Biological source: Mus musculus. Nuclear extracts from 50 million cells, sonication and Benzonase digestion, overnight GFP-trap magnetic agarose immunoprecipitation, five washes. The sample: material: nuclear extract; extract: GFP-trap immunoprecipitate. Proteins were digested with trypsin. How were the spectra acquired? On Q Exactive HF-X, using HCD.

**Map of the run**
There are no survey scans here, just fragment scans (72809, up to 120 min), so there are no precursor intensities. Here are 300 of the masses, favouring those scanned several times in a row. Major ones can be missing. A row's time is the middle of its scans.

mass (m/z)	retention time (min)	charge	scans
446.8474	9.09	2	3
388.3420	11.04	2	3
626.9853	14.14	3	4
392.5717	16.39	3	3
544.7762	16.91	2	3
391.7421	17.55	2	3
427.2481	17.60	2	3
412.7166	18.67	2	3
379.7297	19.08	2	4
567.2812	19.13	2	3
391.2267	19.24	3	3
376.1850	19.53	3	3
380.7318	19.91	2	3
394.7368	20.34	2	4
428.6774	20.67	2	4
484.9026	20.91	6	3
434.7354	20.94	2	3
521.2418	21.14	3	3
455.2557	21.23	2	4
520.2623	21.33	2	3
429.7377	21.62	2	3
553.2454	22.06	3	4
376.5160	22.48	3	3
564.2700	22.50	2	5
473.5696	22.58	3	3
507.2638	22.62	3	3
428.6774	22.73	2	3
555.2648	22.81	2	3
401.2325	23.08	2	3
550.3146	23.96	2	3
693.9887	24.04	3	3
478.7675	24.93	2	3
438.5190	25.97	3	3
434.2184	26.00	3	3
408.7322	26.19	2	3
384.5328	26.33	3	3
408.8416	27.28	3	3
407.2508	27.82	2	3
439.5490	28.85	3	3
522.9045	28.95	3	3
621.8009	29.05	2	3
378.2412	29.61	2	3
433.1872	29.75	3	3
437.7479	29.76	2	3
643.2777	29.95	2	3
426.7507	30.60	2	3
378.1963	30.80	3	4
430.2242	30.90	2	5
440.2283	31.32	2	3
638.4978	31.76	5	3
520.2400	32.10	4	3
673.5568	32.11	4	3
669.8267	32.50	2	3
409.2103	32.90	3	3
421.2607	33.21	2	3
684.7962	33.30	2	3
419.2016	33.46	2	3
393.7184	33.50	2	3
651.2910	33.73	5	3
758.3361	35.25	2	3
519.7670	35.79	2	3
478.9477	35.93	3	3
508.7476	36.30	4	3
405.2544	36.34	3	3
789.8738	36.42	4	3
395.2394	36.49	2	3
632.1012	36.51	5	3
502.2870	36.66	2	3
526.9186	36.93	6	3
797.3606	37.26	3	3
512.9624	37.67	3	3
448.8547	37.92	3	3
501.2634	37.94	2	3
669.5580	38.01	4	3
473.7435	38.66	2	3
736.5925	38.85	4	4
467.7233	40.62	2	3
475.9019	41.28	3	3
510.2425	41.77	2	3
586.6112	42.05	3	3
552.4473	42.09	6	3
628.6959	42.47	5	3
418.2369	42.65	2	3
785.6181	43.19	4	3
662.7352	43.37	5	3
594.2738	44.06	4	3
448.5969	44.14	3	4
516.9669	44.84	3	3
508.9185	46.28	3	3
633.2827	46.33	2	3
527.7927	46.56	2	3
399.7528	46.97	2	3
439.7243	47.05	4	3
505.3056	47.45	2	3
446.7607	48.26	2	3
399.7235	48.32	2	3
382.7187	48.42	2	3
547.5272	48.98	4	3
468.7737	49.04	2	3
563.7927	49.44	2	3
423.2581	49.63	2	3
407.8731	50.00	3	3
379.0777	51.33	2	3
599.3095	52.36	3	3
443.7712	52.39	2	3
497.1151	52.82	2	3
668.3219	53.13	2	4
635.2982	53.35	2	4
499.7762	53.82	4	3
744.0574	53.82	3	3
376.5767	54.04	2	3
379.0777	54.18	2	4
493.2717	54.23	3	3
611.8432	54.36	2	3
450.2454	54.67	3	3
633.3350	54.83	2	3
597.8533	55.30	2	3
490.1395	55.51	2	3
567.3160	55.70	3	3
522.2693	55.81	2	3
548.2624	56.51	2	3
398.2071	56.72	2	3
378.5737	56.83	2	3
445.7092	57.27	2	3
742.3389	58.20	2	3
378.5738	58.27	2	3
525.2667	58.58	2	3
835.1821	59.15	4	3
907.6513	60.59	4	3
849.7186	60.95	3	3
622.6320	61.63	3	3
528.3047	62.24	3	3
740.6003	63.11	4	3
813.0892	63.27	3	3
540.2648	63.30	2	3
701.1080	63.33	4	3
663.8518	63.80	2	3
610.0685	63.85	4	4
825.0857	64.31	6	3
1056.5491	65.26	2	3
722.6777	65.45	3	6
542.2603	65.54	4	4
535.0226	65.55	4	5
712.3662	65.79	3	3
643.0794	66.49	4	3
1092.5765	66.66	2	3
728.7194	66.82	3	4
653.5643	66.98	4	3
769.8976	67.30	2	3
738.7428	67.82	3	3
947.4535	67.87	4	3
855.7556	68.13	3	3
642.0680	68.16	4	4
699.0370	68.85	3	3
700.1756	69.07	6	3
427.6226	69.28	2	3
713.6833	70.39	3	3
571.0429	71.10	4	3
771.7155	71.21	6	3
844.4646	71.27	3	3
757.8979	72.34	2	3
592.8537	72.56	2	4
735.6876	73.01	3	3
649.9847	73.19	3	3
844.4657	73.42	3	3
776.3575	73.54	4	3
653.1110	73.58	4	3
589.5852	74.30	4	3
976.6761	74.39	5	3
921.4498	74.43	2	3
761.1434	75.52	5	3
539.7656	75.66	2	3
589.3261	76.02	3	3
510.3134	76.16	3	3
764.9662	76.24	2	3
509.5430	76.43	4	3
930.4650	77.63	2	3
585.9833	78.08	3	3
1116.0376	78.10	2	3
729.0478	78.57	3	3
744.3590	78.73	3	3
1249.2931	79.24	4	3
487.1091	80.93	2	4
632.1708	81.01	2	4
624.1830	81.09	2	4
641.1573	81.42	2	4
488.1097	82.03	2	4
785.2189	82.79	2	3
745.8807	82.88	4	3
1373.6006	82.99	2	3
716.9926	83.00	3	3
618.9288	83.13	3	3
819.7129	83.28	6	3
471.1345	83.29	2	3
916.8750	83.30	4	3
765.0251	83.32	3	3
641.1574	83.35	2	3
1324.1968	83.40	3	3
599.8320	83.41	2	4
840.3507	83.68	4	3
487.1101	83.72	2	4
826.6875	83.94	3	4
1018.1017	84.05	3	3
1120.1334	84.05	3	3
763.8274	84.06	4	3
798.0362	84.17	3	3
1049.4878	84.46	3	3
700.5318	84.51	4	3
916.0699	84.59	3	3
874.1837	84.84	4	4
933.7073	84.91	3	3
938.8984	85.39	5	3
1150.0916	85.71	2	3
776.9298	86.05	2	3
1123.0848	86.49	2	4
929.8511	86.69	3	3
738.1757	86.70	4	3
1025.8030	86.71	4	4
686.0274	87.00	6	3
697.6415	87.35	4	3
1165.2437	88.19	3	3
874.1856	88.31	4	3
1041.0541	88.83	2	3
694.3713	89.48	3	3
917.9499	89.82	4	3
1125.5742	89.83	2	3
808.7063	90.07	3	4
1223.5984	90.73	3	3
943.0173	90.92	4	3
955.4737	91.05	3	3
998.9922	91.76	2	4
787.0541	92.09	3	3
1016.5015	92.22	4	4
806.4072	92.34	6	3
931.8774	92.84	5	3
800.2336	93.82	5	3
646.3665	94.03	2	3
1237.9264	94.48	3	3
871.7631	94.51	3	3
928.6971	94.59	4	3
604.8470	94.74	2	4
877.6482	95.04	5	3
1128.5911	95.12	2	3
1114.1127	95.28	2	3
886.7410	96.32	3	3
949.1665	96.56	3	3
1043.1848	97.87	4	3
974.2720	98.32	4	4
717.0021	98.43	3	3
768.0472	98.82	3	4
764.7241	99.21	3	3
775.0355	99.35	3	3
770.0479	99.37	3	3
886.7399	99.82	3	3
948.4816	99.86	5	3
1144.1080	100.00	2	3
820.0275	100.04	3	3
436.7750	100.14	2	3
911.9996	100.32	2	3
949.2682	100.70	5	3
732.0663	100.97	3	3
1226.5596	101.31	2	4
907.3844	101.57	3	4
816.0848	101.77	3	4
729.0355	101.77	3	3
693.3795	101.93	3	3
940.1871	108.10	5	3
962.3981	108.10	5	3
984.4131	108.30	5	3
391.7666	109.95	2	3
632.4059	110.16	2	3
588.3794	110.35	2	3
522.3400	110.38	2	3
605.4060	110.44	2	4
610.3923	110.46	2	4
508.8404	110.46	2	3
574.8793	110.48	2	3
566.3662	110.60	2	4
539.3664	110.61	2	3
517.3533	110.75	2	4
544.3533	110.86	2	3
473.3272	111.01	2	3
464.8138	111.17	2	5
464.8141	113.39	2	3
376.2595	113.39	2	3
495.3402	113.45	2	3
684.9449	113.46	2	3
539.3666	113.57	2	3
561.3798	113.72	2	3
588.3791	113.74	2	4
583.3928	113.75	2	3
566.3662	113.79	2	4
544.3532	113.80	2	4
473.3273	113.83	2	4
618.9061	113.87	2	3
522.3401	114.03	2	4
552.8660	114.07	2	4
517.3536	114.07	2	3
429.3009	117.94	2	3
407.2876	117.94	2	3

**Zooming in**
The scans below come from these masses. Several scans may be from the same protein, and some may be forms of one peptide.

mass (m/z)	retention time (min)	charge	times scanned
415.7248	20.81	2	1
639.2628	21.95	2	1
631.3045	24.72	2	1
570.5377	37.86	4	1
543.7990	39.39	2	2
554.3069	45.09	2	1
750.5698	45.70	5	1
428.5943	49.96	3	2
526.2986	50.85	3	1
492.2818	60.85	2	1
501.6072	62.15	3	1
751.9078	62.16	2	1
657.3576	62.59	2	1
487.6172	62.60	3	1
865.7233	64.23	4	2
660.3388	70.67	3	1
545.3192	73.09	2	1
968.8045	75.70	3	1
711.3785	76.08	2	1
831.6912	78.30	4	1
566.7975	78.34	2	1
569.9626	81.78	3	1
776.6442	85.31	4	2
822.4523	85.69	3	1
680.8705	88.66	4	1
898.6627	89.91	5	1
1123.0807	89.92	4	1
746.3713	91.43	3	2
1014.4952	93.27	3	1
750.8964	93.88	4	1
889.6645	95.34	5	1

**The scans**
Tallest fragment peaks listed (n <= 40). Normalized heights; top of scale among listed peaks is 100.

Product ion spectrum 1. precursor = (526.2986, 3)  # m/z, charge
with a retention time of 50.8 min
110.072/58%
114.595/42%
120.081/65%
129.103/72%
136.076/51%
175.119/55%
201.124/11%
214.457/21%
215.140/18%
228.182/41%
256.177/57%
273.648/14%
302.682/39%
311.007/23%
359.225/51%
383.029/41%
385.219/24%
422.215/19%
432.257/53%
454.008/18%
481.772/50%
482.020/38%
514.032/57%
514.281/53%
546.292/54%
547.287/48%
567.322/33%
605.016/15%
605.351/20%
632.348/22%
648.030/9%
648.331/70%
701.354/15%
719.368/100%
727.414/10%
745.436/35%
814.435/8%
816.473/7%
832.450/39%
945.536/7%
Peak labels: 175.119 = y1 +R, 832.450 = y7, 632.348 = b5, 745.436 = b6 +I, 945.536 = b8 +TV, 256.177 = y2-H2O, 385.219 = y3-NH3, 814.435 = y7-H2O, 727.414 = b6-H2O, 120.081 = imm. F
First choice: FNTVR[Methyl]ITVTEQVR 0.45

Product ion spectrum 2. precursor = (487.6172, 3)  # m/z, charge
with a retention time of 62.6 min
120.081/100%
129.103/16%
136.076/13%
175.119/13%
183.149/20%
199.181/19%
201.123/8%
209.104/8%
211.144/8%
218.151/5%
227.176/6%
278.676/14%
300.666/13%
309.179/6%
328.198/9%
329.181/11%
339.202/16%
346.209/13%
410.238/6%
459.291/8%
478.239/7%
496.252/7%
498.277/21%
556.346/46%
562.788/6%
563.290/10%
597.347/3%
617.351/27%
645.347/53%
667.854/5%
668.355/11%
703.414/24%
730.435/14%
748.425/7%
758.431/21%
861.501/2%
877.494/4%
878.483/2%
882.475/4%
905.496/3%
Peak labels: 218.151 = y2 +AK, 346.209 = y3 +Q, 459.291 = y4 +I, 556.346 = y5 +P, 278.676 = y5²⁺, 703.414 = y6 +F, 617.351 = y11²⁺, 498.277 = b5, 645.347 = b6 +F, 758.431 = b7 +L, 905.496 = b8 +F, 129.103 = y1-H2O, 201.123 = y2-NH3, 328.198 = y3-H2O, 329.181 = y3-NH3, 730.435 = a7, 183.149 = int. PI-CO, 211.144 = int. PI, 339.202 = int. PIQ, 410.238 = int. PIQA, 120.081 = imm. F
First choice: ARGVNFLFPIQAK 0.99

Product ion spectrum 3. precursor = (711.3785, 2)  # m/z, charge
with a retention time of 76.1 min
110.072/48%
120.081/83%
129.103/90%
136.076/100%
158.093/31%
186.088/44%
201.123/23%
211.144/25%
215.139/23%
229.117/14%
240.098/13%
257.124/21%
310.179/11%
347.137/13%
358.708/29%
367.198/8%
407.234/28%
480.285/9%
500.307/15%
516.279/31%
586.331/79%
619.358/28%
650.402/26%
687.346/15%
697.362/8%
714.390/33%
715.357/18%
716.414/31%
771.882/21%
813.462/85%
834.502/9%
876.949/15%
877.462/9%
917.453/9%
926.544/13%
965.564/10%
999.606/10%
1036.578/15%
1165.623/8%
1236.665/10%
Peak labels: 310.179 = y2 +YK, 367.198 = y3 +G, 480.285 = y4 +L, 834.502 = y7 +LLQ, 965.564 = y8 +M, 1036.578 = y9 +A, 1165.623 = y10 +E, 1236.665 = y11 +A, 186.088 = b2 +NA, 257.124 = b3 +A, 129.103 = y1-H2O, 240.098 = b3-NH3, 158.093 = a2, 136.076 = imm. Y
First choice: NAAEAMLLQLGYK 0.99

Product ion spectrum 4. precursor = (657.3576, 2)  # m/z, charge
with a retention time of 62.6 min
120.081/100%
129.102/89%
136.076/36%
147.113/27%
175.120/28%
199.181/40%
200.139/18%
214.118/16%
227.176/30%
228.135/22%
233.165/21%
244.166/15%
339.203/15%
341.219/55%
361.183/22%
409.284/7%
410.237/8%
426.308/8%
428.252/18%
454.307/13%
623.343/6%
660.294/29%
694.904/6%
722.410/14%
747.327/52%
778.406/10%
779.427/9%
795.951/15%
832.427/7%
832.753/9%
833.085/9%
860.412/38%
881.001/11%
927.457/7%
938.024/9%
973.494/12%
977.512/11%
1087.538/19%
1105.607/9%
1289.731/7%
Peak labels: 175.120 = y1 +R, 361.183 = y3 +GE, 660.294 = y6 +PSD, 747.327 = y7 +S, 860.412 = y8 +L, 973.494 = y9 +L, 1087.538 = y10 +N, 227.176 = b2 +IL, 341.219 = b3 +N, 454.307 = b4 +L, 199.181 = a2, 426.308 = a4, 428.252 = int. NLLS
First choice: ILNLLSPSDGER 0.99

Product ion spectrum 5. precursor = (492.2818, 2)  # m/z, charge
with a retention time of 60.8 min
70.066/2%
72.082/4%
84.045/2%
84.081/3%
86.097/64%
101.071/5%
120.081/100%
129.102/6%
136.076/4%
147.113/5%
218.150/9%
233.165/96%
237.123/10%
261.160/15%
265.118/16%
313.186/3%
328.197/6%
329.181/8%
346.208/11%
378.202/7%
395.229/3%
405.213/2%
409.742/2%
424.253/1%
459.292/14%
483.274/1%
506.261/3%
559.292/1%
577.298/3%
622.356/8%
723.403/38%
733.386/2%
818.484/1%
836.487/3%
Peak labels: none made
First choice: no confident match

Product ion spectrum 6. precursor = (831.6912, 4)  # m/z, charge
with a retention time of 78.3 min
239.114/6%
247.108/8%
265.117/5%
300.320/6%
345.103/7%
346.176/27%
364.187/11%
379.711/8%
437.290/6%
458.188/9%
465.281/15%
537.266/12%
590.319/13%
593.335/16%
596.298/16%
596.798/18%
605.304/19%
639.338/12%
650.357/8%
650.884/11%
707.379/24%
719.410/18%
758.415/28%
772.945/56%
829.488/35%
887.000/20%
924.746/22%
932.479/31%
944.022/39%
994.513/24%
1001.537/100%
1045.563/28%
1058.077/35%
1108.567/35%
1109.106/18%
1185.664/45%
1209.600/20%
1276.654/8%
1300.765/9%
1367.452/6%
Peak labels: 758.415 = y7, 379.711 = y7²⁺, 932.479 = y9 +SS, 1045.563 = y10 +L, 1300.765 = y12 +IK[Methyl], 650.884 = y12²⁺, 772.945 = y14²⁺ +ML, 829.488 = y15²⁺ +I, 887.000 = y16²⁺ +D, 944.022 = y17²⁺ +N, 1001.537 = y18²⁺ +D, 1058.077 = y19²⁺ +L, 465.281 = b4, 994.513 = b9, 1209.600 = b11 +NT, 605.304 = b11²⁺, 596.298 = b11-H2O²⁺, 437.290 = a4, 239.114 = int. TH, 345.103 = int. DND, 458.188 = int. LDND, 596.798 = b11-H2O²⁺ 13C
First choice: IITHPNFNGNTLDNDIMLIK[Methyl]LSSPATLNSR 0.90

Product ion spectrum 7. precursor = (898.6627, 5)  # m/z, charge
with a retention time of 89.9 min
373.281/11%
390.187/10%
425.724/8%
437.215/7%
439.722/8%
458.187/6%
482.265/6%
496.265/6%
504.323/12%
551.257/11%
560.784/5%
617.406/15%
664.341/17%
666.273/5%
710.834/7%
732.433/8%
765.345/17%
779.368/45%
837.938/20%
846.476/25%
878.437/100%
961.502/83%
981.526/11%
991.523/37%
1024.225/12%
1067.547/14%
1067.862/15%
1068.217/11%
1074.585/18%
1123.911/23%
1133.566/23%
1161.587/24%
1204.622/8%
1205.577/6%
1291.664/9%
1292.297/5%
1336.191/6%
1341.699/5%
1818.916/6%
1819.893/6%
Peak labels: 373.281 = y3 +LIK, 504.323 = y4 +M, 617.406 = y5 +I, 732.433 = y6 +D, 846.476 = y7 +N, 961.502 = y8 +D, 1074.585 = y9 +L, 1818.916 = y16, 1123.911 = y30³⁺, 1204.622 = y32³⁺ +LE, 437.215 = b4, 551.257 = b5 +N, 664.341 = b6 +I, 779.368 = b7 +D, 390.187 = b7²⁺, 878.437 = b8 +V, 439.722 = b8²⁺, 991.523 = b9 +L, 496.265 = b9²⁺, 560.784 = b10²⁺ +E, 710.834 = b13²⁺ +GNE, 1336.191 = b24²⁺, 1067.547 = b29³⁺, 458.187 = int. LDND
First choice: LGEHNIDVLEGNEQFINAAK[Methyl]IITHPNFNGNTLDNDIMLIK 0.90

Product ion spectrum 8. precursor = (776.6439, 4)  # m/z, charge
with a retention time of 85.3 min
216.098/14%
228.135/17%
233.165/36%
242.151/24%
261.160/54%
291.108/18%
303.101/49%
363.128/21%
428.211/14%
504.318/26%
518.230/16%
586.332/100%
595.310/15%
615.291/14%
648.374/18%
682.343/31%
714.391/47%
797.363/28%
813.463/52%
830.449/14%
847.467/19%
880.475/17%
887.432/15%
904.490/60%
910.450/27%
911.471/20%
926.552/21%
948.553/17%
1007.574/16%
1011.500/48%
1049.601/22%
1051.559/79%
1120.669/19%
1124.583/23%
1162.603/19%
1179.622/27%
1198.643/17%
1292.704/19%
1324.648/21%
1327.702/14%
Peak labels: 595.310 = y4, 682.343 = y5 +S, 797.363 = y6 +D, 910.450 = y7 +L, 1011.500 = y8 +T, 1124.583 = y9 +L, 1324.648 = y11 +EA, 303.101 = b2 +[Acetyl]-ME, 428.211 = int. PTTQ
First choice: [Acetyl]-MEAPTTQPVKQENLAVEALTLDSPWHR 0.90

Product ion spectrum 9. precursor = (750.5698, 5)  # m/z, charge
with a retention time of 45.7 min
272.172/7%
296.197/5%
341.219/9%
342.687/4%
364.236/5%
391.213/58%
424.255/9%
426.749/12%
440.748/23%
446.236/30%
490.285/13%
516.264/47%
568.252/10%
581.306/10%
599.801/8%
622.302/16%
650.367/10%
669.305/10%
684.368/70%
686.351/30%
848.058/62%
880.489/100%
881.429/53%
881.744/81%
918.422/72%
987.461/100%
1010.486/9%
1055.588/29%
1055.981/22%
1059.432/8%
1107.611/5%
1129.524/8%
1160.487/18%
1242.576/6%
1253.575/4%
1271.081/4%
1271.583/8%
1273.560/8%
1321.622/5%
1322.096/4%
Peak labels: 516.264 = y9²⁺, 622.302 = y11²⁺ +PD, 987.461 = y18²⁺, 1055.981 = y19²⁺ +H, 1129.524 = y20²⁺ +F, 1242.576 = y22²⁺ +PE, 1271.081 = y23²⁺ +G, 684.368 = b6, 342.687 = b6²⁺, 391.213 = b7²⁺ +P, 880.489 = b8 +V, 440.748 = b8²⁺, 490.285 = b9²⁺ +V, 1107.611 = b10 +Q, 296.197 = int. PVV, 424.255 = int. PVVQ, 1271.583 = y23²⁺ 13C
First choice: SIRTPEPVVQTGPEFHPSTSTEQPDTREPSSQAR 0.90

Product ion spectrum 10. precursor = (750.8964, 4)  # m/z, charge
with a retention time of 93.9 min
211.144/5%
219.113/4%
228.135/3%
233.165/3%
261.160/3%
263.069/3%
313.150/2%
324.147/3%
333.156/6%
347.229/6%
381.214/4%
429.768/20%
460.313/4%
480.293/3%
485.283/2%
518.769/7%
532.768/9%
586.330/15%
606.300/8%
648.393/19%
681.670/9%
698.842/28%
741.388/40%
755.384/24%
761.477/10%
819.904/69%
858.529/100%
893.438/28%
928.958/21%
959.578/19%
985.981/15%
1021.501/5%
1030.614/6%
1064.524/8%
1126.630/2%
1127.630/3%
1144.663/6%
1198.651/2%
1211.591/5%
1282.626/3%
Peak labels: 347.229 = y3 +SLK, 460.313 = y4 +L, 648.393 = y6 +ST, 761.477 = y7 +L, 858.529 = y8 +P, 429.768 = y8²⁺, 959.578 = y9 +T, 480.293 = y9²⁺, 1030.614 = y10 +A, 1144.663 = y11 +N, 741.388 = b6, 1064.524 = b8 +WH, 532.768 = b8²⁺, 1211.591 = b9 +F, 606.300 = b9²⁺, 1282.626 = b10 +A, 698.842 = b11²⁺ +N, 755.384 = b12²⁺ +L, 819.904 = b13²⁺ +E, 893.438 = b14²⁺ +F, 928.958 = b15²⁺ +A, 985.981 = b16²⁺ +N, 1021.501 = b17²⁺ +A, 1127.630 = y11-NH3, 211.144 = int. PL, 219.113 = int. FA, 228.135 = int. NL, 324.147 = int. WH, 333.156 = int. FAN
First choice: DRQILDWHFANLEFANATPLSTLSLK 0.99

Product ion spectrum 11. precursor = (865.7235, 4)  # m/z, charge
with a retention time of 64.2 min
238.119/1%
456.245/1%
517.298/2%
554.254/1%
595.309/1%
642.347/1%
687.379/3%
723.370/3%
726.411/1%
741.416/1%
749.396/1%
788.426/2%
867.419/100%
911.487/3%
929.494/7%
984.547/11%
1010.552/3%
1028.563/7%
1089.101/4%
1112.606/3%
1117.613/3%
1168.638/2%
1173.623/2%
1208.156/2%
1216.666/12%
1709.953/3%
Peak labels: 687.379 = y6, 788.426 = y7 +T, 984.547 = y9 +PV, 1112.606 = y10 +Q, 1709.953 = y16, 1089.101 = y20²⁺, 1117.613 = y21²⁺ +G, 1216.666 = y23²⁺ +PT, 517.298 = b5, 929.494 = b9, 1028.563 = b10 +V, 642.347 = b13²⁺ +PTG, 1208.156 = y23-NH3²⁺, 911.487 = b9-H2O, 456.245 = b9-H2O²⁺, 1010.552 = b10-H2O, 595.309 = int. PTGPEL
First choice: SSIKTPESVVPTGPELQPLTSAKQPVTPNLTSR 0.90

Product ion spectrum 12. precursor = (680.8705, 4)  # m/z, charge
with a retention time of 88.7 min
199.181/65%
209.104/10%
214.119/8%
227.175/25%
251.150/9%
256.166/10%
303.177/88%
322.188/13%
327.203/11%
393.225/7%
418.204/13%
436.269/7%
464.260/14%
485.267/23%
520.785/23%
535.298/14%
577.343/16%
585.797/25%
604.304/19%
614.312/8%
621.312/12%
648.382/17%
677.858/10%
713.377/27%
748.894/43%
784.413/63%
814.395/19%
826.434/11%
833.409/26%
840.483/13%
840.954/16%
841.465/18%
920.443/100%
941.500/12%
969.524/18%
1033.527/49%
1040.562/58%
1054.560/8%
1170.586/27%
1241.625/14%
Peak labels: 303.177 = y2 +QR, 418.204 = y3 +D, 604.304 = y5 +SV, 833.409 = y8 +GAT, 920.443 = y9 +S, 1033.527 = y10 +I, 1170.586 = y11 +H, 585.797 = y11²⁺, 1241.625 = y12 +A, 621.312 = y12²⁺, 677.858 = y13²⁺ +L, 713.377 = y14²⁺ +A, 748.894 = y15²⁺ +A, 784.413 = y16²⁺ +A, 840.954 = y17²⁺ +L, 1054.560 = y22²⁺, 227.175 = b2 +LI, 840.483 = b8, 969.524 = b9 +E, 1040.562 = b10 +A, 520.785 = b10²⁺, 199.181 = a2, 209.104 = int. AH, 214.119 = int. AAA, 251.150 = int. HI, 256.166 = int. ALA, 322.188 = int. LAH, 327.203 = int. ALAA, 393.225 = int. ALAH
First choice: LIEEKGAVEALAAALAHISGATSVDQR 0.99

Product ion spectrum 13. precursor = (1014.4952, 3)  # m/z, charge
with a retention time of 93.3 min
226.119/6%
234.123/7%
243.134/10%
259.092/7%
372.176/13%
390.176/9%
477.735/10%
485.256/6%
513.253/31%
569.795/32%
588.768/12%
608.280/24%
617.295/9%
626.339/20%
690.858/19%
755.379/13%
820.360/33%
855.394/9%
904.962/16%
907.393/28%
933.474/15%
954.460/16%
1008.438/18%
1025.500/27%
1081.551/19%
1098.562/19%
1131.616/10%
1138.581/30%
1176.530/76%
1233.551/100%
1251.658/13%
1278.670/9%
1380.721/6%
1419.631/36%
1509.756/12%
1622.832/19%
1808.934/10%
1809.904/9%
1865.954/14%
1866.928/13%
Peak labels: 608.280 = y6, 820.360 = y8 +PD, 907.393 = y9 +S, 1008.438 = y10 +T, 1176.530 = y12 +PA, 588.768 = y12²⁺, 1233.551 = y13 +G, 1419.631 = y14 +W, 855.394 = b8, 954.460 = b9 +V, 477.735 = b9²⁺, 1025.500 = b10 +A, 513.253 = b10²⁺, 1138.581 = b11 +L, 569.795 = b11²⁺, 1251.658 = b12 +L, 626.339 = b12²⁺, 1380.721 = b13 +E, 690.858 = b13²⁺, 1509.756 = b14 +E, 755.379 = b14²⁺, 1622.832 = b15 +L, 904.962 = b16²⁺ +W, 933.474 = b17²⁺ +G, 226.119 = int. PQ, 243.134 = int. LE, 259.092 = int. EE, 372.176 = int. LEE, 485.256 = int. LLEE
First choice: RPQSGEEAVALLEELWGPATSPDGSSAMR 0.98

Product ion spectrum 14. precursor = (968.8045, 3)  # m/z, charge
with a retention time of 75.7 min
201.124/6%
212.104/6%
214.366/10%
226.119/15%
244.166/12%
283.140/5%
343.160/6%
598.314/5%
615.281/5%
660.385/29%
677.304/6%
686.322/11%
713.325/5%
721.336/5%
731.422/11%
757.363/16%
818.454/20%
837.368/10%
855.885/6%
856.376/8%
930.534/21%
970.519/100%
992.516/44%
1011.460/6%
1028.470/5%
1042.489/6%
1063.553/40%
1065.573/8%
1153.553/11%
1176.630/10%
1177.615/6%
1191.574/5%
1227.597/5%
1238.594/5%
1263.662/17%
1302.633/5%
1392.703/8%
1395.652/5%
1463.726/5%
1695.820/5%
Peak labels: 660.385 = y6, 731.422 = y7 +A, 818.454 = y8 +S, 992.516 = y10 +SS, 1063.553 = y11 +A, 1176.630 = y12 +L, 1263.662 = y13 +S, 1392.703 = y14 +E, 1463.726 = y15 +A, 686.322 = b6, 1028.470 = b9 +NLD, 721.336 = b14²⁺, 677.304 = b13-NH3²⁺, 855.885 = b17-H2O²⁺, 856.376 = b17-NH3²⁺, 201.124 = int. SL, 226.119 = int. PAG, 343.160 = int. NLD
First choice: QGENKENLDGGLDAAESLASSSAPAGFIR 0.90

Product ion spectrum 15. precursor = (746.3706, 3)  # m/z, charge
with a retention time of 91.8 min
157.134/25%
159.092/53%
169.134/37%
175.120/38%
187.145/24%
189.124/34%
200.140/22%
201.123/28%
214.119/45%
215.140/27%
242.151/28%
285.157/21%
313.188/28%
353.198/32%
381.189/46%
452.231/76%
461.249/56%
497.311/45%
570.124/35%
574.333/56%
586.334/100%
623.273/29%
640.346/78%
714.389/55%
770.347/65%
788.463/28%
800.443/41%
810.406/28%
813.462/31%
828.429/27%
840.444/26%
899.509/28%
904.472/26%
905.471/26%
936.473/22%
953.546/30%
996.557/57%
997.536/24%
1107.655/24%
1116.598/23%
Peak labels: 189.124 = y2 +LG, 640.346 = y6, 214.119 = b3 +AAA, 313.188 = b4 +V, 828.429 = b10, 242.151 = y3-H2O, 810.406 = b10-H2O, 159.092 = imm. W
First choice: AAAVAQGTSAPGPEGGGAFPPWALG 0.60

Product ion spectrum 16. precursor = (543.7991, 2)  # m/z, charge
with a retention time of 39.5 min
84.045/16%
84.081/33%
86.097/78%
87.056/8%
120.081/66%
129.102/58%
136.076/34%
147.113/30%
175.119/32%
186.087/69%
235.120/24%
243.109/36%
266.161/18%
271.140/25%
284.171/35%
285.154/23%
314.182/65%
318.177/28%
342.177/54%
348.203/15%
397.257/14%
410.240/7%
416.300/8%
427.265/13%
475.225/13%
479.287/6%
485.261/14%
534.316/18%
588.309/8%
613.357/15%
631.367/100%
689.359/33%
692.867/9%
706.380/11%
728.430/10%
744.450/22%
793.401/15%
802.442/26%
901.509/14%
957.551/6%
Peak labels: 147.113 = y1 +K, 802.442 = y7, 901.509 = y8 +V, 186.087 = b2 +QG, 285.154 = b3 +V, 129.102 = y1-H2O, 84.045 = imm. E-H2O, 84.081 = imm. K-NH3, 86.097 = imm. L/I
First choice: QGVDIEAARK 0.30

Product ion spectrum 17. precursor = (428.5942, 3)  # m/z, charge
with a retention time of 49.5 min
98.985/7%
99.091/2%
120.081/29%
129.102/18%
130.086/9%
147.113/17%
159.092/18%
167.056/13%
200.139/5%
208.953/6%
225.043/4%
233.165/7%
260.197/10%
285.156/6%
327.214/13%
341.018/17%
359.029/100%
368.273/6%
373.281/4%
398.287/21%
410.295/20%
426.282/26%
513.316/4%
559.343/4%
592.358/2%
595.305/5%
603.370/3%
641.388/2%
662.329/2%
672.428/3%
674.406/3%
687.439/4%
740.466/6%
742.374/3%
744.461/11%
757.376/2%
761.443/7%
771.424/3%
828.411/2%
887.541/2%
Peak labels: 147.113 = y1 +K, 260.197 = y2 +I, 373.281 = y3 +I, 603.370 = y5 +TE, 674.406 = y6 +A, 761.443 = y7 +S, 327.214 = b3 +RIG, 426.282 = b4 +V, 129.102 = y1-H2O, 130.086 = y1-NH3, 592.358 = b6-H2O, 398.287 = a4
First choice: RIGVPSATEIIK 0.99

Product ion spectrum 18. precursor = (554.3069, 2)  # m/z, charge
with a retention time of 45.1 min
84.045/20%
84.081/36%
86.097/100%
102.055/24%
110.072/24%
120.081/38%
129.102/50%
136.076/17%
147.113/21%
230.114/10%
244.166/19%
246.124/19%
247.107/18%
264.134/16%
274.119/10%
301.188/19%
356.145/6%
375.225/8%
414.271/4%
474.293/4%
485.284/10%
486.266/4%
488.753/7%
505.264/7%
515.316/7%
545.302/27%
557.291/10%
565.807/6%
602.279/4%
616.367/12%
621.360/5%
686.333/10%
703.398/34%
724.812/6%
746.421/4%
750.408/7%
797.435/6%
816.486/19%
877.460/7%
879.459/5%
Peak labels: 147.113 = y1 +K, 244.166 = y2 +P, 301.188 = y3 +G, 414.271 = y4 +L, 515.316 = y5 +T, 616.367 = y6 +T, 703.398 = y7 +S, 816.486 = y8 +L, 129.102 = y1-H2O, 274.119 = b2-H2O, 264.134 = a2, 545.302 = precursor-H2O²⁺, 84.045 = imm. Q-NH3, 84.081 = imm. K-NH3, 86.097 = imm. L/I, 136.076 = imm. Y
First choice: QYLSTTLGPK 0.99

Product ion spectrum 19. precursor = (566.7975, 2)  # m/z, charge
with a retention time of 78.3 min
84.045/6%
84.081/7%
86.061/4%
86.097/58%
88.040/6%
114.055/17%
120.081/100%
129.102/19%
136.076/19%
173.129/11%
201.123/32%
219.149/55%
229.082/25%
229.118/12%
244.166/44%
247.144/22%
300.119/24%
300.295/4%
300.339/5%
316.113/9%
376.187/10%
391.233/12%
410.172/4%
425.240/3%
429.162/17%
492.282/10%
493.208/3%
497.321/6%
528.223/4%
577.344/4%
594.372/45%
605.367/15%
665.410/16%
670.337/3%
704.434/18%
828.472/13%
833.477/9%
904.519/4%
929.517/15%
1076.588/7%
Peak labels: 244.166 = y2 +PK, 391.233 = y3 +F, 492.282 = y4 +T, 605.367 = y5 +I, 704.434 = y6 +V, 833.477 = y7 +E, 904.519 = y8 +A, 114.055 = b1 +[Acetyl]-A, 229.082 = b2 +D, 300.119 = b3 +A, 429.162 = b4 +E, 129.102 = y1-H2O, 86.061 = a1, 201.123 = int. EV-CO, 229.118 = int. EV, 316.113 = int. DAE, 84.045 = imm. E-H2O, 84.081 = imm. K-NH3, 86.097 = imm. L/I, 88.040 = imm. D, 120.081 = imm. F
First choice: [Acetyl]-ADAEVITFPK 0.99
Looks chimeric with: VFLDFFTYAPPKPR [z=3] - 247.144 = b2, 497.321 = y4, 594.372 = y5, 665.410 = y6, 828.472 = y7, 929.517 = y8, 1076.588 = y9

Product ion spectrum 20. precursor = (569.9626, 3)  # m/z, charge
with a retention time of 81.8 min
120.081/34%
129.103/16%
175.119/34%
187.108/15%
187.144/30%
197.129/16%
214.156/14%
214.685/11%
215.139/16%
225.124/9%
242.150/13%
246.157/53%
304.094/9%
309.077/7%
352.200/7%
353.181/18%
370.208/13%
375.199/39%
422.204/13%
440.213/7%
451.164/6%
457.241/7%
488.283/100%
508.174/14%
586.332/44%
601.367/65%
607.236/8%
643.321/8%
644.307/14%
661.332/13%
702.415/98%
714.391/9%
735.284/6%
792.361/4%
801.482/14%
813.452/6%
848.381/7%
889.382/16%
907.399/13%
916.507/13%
Peak labels: 175.119 = y1 +R, 246.157 = y2 +A, 375.199 = y3 +E, 488.283 = y4 +L, 601.367 = y5 +L, 702.415 = y6 +T, 801.482 = y7 +V, 916.507 = y8 +D, 242.150 = b2 +QL, 370.208 = b3 +Q, 457.241 = b4 +S, 661.332 = b6 +FG, 907.399 = b8 +MD, 225.124 = b2-NH3, 352.200 = b3-H2O, 353.181 = b3-NH3, 440.213 = b4-NH3, 643.321 = b6-H2O, 644.307 = b6-NH3, 889.382 = b8-H2O, 214.156 = a2, 187.144 = int. TL-CO, 197.129 = int. TL-H2O, 215.139 = int. TL, 304.094 = int. GMD, 451.164 = int. FGMD, 120.081 = imm. F
First choice: QLQSFGMDVTLLEAR 0.99

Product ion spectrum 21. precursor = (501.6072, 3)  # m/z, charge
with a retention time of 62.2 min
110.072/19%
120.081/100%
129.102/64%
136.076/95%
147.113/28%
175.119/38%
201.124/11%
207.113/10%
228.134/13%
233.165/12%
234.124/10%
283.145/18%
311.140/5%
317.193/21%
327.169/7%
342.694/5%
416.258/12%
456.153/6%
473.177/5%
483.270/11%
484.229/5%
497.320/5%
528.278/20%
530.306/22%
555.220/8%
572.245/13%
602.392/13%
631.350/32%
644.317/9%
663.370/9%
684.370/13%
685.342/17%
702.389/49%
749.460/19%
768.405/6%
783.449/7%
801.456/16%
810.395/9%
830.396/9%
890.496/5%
Peak labels: 175.119 = y1 +R, 317.193 = y3 +AA, 416.258 = y4 +V, 530.306 = y5 +N, 631.350 = y6 +T, 702.389 = y7 +A, 801.456 = y8 +V, 684.370 = y7-H2O, 342.694 = y7-H2O²⁺, 783.449 = y8-H2O, 473.177 = b5-NH3, 572.245 = b6-NH3, 120.081 = imm. F
First choice: NGNFGVLVATNVAAR 0.99

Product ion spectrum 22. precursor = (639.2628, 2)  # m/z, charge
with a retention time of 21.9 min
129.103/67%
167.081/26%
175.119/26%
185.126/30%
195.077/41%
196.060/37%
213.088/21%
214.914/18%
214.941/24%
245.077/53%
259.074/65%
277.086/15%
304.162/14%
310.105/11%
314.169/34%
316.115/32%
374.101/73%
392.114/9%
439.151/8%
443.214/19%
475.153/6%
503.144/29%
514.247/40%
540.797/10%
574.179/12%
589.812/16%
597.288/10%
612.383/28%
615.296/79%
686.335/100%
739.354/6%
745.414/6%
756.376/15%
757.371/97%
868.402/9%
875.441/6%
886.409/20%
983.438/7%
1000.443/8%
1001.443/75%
Peak labels: 185.126 = y1 +R[Label:13C(6)15N(4)], 314.169 = y2 +E, 443.214 = y3 +E, 514.247 = y4 +A, 615.296 = y5 +T, 686.335 = y6 +A, 757.371 = y7 +A, 886.409 = y8 +E, 1001.443 = y9 +D, 277.086 = b2 +EM[Oxidation], 392.114 = b3 +D, 597.288 = y5-H2O, 739.354 = y7-H2O, 868.402 = y8-H2O, 983.438 = y9-H2O, 213.088 = b2-CH4SO, 259.074 = b2-H2O, 374.101 = b3-H2O, 503.144 = b4-H2O, 574.179 = b5-H2O, 245.077 = int. DE, 316.115 = int. DEA
First choice: EM[Oxidation]DEAATAEER[Label:13C(6)15N(4)] 0.99

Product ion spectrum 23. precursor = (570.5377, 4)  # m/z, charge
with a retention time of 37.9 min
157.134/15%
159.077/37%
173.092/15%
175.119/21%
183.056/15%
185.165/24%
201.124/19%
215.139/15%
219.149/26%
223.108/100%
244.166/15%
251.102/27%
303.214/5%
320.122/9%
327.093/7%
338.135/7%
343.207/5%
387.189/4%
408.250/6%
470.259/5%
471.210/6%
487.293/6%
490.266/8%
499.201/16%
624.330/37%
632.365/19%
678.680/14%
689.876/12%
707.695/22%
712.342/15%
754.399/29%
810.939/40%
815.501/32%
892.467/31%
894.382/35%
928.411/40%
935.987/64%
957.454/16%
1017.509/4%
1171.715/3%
Peak labels: 632.365 = y5, 490.266 = y8²⁺ +PYS, 689.876 = y11²⁺ +DRK, 754.399 = y12²⁺ +E, 810.939 = y13²⁺ +L, 892.467 = y14²⁺ +Y, 935.987 = y15²⁺ +S, 624.330 = y15³⁺, 1017.509 = y16²⁺ +Y, 678.680 = y16³⁺, 707.695 = y17³⁺ +S, 159.077 = b2 +SA, 320.122 = int. SYS-H2O, 338.135 = int. SYS
First choice: SASYSYLEDRKPYSSRLEK 0.99

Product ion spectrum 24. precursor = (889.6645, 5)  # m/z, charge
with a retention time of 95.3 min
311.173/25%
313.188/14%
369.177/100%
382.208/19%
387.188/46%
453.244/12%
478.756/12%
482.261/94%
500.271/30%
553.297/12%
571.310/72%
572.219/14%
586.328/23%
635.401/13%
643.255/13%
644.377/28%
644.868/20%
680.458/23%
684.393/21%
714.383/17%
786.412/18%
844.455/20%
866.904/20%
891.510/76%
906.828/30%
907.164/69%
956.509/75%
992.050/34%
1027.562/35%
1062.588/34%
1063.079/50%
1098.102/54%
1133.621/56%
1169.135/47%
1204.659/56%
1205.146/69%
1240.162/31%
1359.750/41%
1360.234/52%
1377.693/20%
Peak labels: none made
First choice: none found

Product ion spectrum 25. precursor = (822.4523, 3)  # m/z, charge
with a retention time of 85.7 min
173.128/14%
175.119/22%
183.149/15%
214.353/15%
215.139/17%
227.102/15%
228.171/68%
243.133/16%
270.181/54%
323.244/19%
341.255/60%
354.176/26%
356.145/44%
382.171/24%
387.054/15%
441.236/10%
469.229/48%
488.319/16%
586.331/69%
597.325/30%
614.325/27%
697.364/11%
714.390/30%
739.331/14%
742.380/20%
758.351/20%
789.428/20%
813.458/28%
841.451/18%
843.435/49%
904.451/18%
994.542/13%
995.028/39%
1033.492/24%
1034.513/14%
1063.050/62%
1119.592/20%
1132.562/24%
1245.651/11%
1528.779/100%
Peak labels: 175.119 = y1 +R, 488.319 = y4 +LVT, 789.428 = y6 +WD, 904.451 = y7 +D, 1033.492 = y8 +E, 1132.562 = y9 +V, 1245.651 = y10 +L, 1528.779 = y12 +PW, 1063.050 = y17²⁺, 1119.592 = y18²⁺ +I, 228.171 = b2 +VK, 341.255 = b3 +I, 614.325 = y10-H2O²⁺, 323.244 = b3-H2O, 215.139 = int. EL-CO, 227.102 = int. PE, 243.133 = int. EL, 356.145 = int. PEE, 469.229 = int. IPEE, 597.325 = int. PEELK
First choice: VKIPEELKPWLVEDWDLVTR 0.99

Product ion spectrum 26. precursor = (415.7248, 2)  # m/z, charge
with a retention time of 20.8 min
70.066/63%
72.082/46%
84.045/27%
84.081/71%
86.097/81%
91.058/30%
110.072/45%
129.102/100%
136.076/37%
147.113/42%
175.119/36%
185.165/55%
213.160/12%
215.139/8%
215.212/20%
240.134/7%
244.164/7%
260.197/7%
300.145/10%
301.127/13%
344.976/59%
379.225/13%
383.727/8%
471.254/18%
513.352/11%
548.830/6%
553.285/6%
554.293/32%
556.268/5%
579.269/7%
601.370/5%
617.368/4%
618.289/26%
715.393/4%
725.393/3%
Peak labels: 471.254 = y4, 618.289 = y5 +M[Oxidation], 213.160 = b2 +VI, 554.293 = y5-CH4SO, 185.165 = a2, 383.727 = precursor-CH4SO²⁺, 72.082 = imm. V, 86.097 = imm. L/I
First choice: VIM[Oxidation]ATNR[Label:13C(6)15N(4)] 0.20 / VLM[Oxidation]ATNR[Label:13C(6)15N(4)] 0.05
I/L variants: identical fragment masses.

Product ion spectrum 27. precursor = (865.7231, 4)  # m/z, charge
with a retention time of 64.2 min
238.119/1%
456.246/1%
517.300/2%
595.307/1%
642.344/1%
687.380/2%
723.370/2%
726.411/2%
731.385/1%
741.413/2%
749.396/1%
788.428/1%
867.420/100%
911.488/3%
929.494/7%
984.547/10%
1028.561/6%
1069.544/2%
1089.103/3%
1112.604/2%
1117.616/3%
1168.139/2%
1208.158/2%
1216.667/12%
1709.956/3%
The same precursor as scan 11 and at about the same time. Recurring here: that scan's y6, y7, y9, y10, y16, y20²⁺, y21²⁺ and y23²⁺.
Peak labels: 687.380 = y6, 788.428 = y7 +T, 984.547 = y9 +PV, 1112.604 = y10 +Q, 1709.956 = y16, 1089.103 = y20²⁺, 726.411 = y20³⁺, 1117.616 = y21²⁺ +G, 1168.139 = y22²⁺ +T, 1216.667 = y23²⁺ +P, 517.300 = b5, 929.494 = b9, 1028.561 = b10 +V, 642.344 = b13²⁺ +PTG, 741.413 = y14-H2O²⁺, 1208.158 = y23-NH3²⁺, 911.488 = b9-H2O, 456.246 = b9-H2O²⁺, 595.307 = int. PTGPEL
First choice: SSIKTPESVVPTGPELQPLTSAKQPVTPNLTSR 0.90

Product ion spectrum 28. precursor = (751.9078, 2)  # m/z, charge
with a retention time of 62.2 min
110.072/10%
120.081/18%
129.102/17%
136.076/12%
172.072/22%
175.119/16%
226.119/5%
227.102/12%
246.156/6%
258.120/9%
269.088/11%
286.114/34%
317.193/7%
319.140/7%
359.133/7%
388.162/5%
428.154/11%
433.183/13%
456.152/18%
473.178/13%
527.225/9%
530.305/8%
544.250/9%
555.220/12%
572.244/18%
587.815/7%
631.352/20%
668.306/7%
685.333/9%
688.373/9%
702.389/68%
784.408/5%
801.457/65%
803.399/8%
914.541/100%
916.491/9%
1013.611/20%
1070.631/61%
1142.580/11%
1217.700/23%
Same neutral mass as scan 21, at another charge and at about the same time. Shared peaks include that scan's y1, y3, y5, y6, y7 and y8.
Peak labels: 175.119 = y1 +R, 246.156 = y2 +A, 317.193 = y3 +A, 530.305 = y5 +NV, 631.352 = y6 +T, 702.389 = y7 +A, 801.457 = y8 +V, 914.541 = y9 +L, 1013.611 = y10 +V, 1070.631 = y11 +G, 1217.700 = y12 +F, 172.072 = b2 +NG, 286.114 = b3 +N, 433.183 = b4 +F, 269.088 = b3-NH3, 473.178 = b5-NH3, 572.244 = b6-NH3, 685.333 = b7-NH3, 258.120 = a3, 319.140 = int. GNF, 120.081 = imm. F
First choice: NGNFGVLVATNVAAR 0.99

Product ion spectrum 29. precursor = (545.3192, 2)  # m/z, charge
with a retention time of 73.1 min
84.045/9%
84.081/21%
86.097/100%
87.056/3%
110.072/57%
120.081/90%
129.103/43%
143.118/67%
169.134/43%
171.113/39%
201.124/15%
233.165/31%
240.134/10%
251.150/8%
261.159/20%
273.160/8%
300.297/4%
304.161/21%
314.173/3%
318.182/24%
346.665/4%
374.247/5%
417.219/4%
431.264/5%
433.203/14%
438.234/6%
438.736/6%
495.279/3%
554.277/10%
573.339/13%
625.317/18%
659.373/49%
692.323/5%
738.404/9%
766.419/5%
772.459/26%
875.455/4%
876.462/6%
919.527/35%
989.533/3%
Peak labels: 304.161 = y2 +ER, 433.203 = y3 +E, 659.373 = y5 +LL, 772.459 = y6 +L, 919.527 = y7 +F, 171.113 = b2 +AV, 318.182 = b3 +F, 431.264 = b4 +L, 143.118 = a2, 233.165 = int. FL-CO, 261.159 = int. FL, 374.247 = int. FLL, 84.045 = imm. E-H2O, 86.097 = imm. L/I, 120.081 = imm. F
First choice: AVFLLLEER 0.99

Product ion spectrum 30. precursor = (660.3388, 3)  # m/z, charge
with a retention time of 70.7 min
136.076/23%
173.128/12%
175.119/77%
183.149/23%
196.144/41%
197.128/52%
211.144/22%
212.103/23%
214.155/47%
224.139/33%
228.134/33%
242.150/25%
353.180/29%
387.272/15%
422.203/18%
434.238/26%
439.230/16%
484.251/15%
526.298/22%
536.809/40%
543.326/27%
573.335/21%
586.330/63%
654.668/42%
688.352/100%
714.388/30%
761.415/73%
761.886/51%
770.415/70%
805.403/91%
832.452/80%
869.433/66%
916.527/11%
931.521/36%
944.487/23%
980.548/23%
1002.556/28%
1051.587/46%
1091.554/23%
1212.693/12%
Peak labels: 175.119 = y1 +R, 536.809 = y9²⁺, 688.352 = y12²⁺ +GMD, 761.886 = y13²⁺ +F, 805.403 = y14²⁺ +S, 869.433 = y15²⁺ +Q, 242.150 = b2 +QL, 224.139 = b2-H2O, 353.180 = b3-NH3, 439.230 = b4-H2O, 214.155 = a2, 654.668 = precursor-NH3³⁺
First choice: QLQSFGMDVTLLEARDR 0.90

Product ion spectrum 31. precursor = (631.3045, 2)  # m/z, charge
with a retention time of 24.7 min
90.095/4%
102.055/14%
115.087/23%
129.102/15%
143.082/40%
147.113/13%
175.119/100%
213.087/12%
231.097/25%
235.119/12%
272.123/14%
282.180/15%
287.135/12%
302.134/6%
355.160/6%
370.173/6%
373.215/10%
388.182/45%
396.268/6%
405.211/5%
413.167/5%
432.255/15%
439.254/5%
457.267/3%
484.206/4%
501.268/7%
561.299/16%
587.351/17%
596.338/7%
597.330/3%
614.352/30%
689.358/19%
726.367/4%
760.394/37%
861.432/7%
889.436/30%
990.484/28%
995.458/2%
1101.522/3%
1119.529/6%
Peak labels: 175.119 = y1 +R, 432.255 = y4 +GVT, 561.299 = y5 +E, 689.358 = y6 +Q, 760.394 = y7 +A, 889.436 = y8 +E, 990.484 = y9 +T, 1119.529 = y10 +E, 143.082 = b2 +AA, 272.123 = b3 +E, 1101.522 = y10-H2O, 355.160 = b4-H2O, 484.206 = b5-H2O, 115.087 = a2, 213.087 = int. ET-H2O, 231.097 = int. ET, 302.134 = int. AET, 102.055 = imm. E
First choice: AAETEAQEGVTR 0.99

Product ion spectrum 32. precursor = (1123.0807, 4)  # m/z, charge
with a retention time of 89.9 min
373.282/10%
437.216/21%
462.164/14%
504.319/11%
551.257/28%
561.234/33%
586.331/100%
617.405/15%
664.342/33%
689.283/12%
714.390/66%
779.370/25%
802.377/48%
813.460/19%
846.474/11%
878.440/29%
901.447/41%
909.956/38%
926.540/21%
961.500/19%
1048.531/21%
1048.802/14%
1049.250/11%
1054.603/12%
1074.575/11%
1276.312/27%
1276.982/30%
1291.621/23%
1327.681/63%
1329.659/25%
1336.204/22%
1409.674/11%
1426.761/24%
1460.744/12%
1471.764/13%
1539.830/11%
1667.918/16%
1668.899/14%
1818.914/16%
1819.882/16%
Same neutral mass as scan 7, in a different charge state and at about the same time. The peaks in common include that scan's b24²⁺, y3, y4, y5, y7, y8, y9 and y16.
Peak labels: 373.282 = y3 +LIK, 504.319 = y4 +M, 617.405 = y5 +I, 846.474 = y7 +ND, 961.500 = y8 +D, 1074.575 = y9 +L, 1460.744 = y13, 1818.914 = y16 +PNF, 909.956 = y16²⁺, 437.216 = b4, 551.257 = b5 +N, 664.342 = b6 +I, 779.370 = b7 +D, 878.440 = b8 +V, 1291.621 = b12, 1336.204 = b24²⁺, 1048.531 = b28³⁺, 1329.659 = y12-NH3, 901.447 = y16-NH3²⁺, 1327.681 = b24-NH3²⁺
First choice: LGEHNIDVLEGNEQFINAAK[Methyl]IITHPNFNGNTLDNDIMLIK 0.90

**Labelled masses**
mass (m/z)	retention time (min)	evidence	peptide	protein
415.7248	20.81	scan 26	VIM[Oxidation]ATNR[Label:13C(6)15N(4)] (only a guess)	Psmc5 (or a close relative), if the peptide is right
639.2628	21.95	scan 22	EM[Oxidation]DEAATAEER[Label:13C(6)15N(4)]	Eif4g1
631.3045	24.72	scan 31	AAETEAQEGVTR	Bod1l
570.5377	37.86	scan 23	SASYSYLEDRKPYSSRLEK	Ppp1r12a
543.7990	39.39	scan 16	QGVDIEAARK (only a guess)	Ppp1r12a, if the peptide is right
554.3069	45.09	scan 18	QYLSTTLGPK	Tfe3
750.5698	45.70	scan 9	SIRTPEPVVQTGPEFHPSTSTEQPDTREPSSQAR	Mdc1
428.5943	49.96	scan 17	RIGVPSATEIIK	Ddx21
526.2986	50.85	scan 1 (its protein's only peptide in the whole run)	FNTVR[Methyl]ITVTEQVR (only a guess)	Psmd14, if the peptide is right (rests on one peptide)
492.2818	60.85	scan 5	no label	-
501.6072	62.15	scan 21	NGNFGVLVATNVAAR	Ddx21
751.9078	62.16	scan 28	NGNFGVLVATNVAAR	Ddx21
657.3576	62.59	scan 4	ILNLLSPSDGER	Gtf3c3
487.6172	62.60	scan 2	ARGVNFLFPIQAK	Ddx21
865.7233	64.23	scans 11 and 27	SSIKTPESVVPTGPELQPLTSAKQPVTPNLTSR	Mdc1
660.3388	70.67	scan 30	QLQSFGMDVTLLEARDR	Kdm1a
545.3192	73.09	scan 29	AVFLLLEER	Tfe3
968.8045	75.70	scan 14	QGENKENLDGGLDAAESLASSSAPAGFIR	Abl2
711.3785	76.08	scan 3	NAAEAMLLQLGYK	Stau2
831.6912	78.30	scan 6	IITHPNFNGNTLDNDIMLIK[Methyl]LSSPATLNSR	Trypsin (P00761) of Sus scrofa, a contaminant
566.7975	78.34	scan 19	[Acetyl]-ADAEVITFPK	Dkc1
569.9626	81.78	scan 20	QLQSFGMDVTLLEAR	Kdm1a
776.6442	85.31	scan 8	[Acetyl]-MEAPTTQPVKQENLAVEALTLDSPWHR	Zfp444
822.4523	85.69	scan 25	VKIPEELKPWLVEDWDLVTR	Morf4l2
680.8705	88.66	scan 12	LIEEKGAVEALAAALAHISGATSVDQR	Ddx21
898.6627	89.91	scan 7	LGEHNIDVLEGNEQFINAAK[Methyl]IITHPNFNGNTLDNDIMLIK	Trypsin (P00761) of Sus scrofa, a contaminant
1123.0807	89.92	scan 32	LGEHNIDVLEGNEQFINAAK[Methyl]IITHPNFNGNTLDNDIMLIK	Trypsin (P00761) of Sus scrofa, a contaminant
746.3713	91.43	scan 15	AAAVAQGTSAPGPEGGGAFPPWALG (uncertain)	Zfp444, if the peptide is right
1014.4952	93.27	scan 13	RPQSGEEAVALLEELWGPATSPDGSSAMR	Zfp444
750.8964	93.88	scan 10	DRQILDWHFANLEFANATPLSTLSLK	Kdm1a
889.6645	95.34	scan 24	no label	-

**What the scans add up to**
- Scans 2, 12, 17, 21 and 28: 4 peptides of Nucleolar RNA helicase 2 (Ddx21, Q9JIK5). These scans cover residues 275-287, 557-571, 634-645 and 673-699 of its 851 residues.
- Scans 6, 7 and 32: 2 peptides of Trypsin (P00761, Sus scrofa), a common contaminant. These scans cover residues 58-107 of its 231 residues.
- Scans 8 and 13: 2 peptides of Zinc finger protein 444 (Zfp444, Q3TDV8). These scans cover residues 1-27 and 89-117 of its 331 residues. Scan 15 may belong here too.
- Scans 9, 11 and 27: 2 peptides of Mediator of DNA damage checkpoint protein 1 (Mdc1, Q5PSV9). These scans cover residues 1208-1240 and 1249-1282 of its 1707 residues.
- Scans 10, 20 and 30: 3 peptides of Lysine-specific histone demethylase 1A (Kdm1a, Q6ZQ88). These scans cover residues 297-313 and 526-551 of its 853 residues.
- Scans 18 and 29: 2 peptides of Transcription factor E3 (Tfe3, Q64092). These scans cover residues 21-29 and 200-209 of its 572 residues.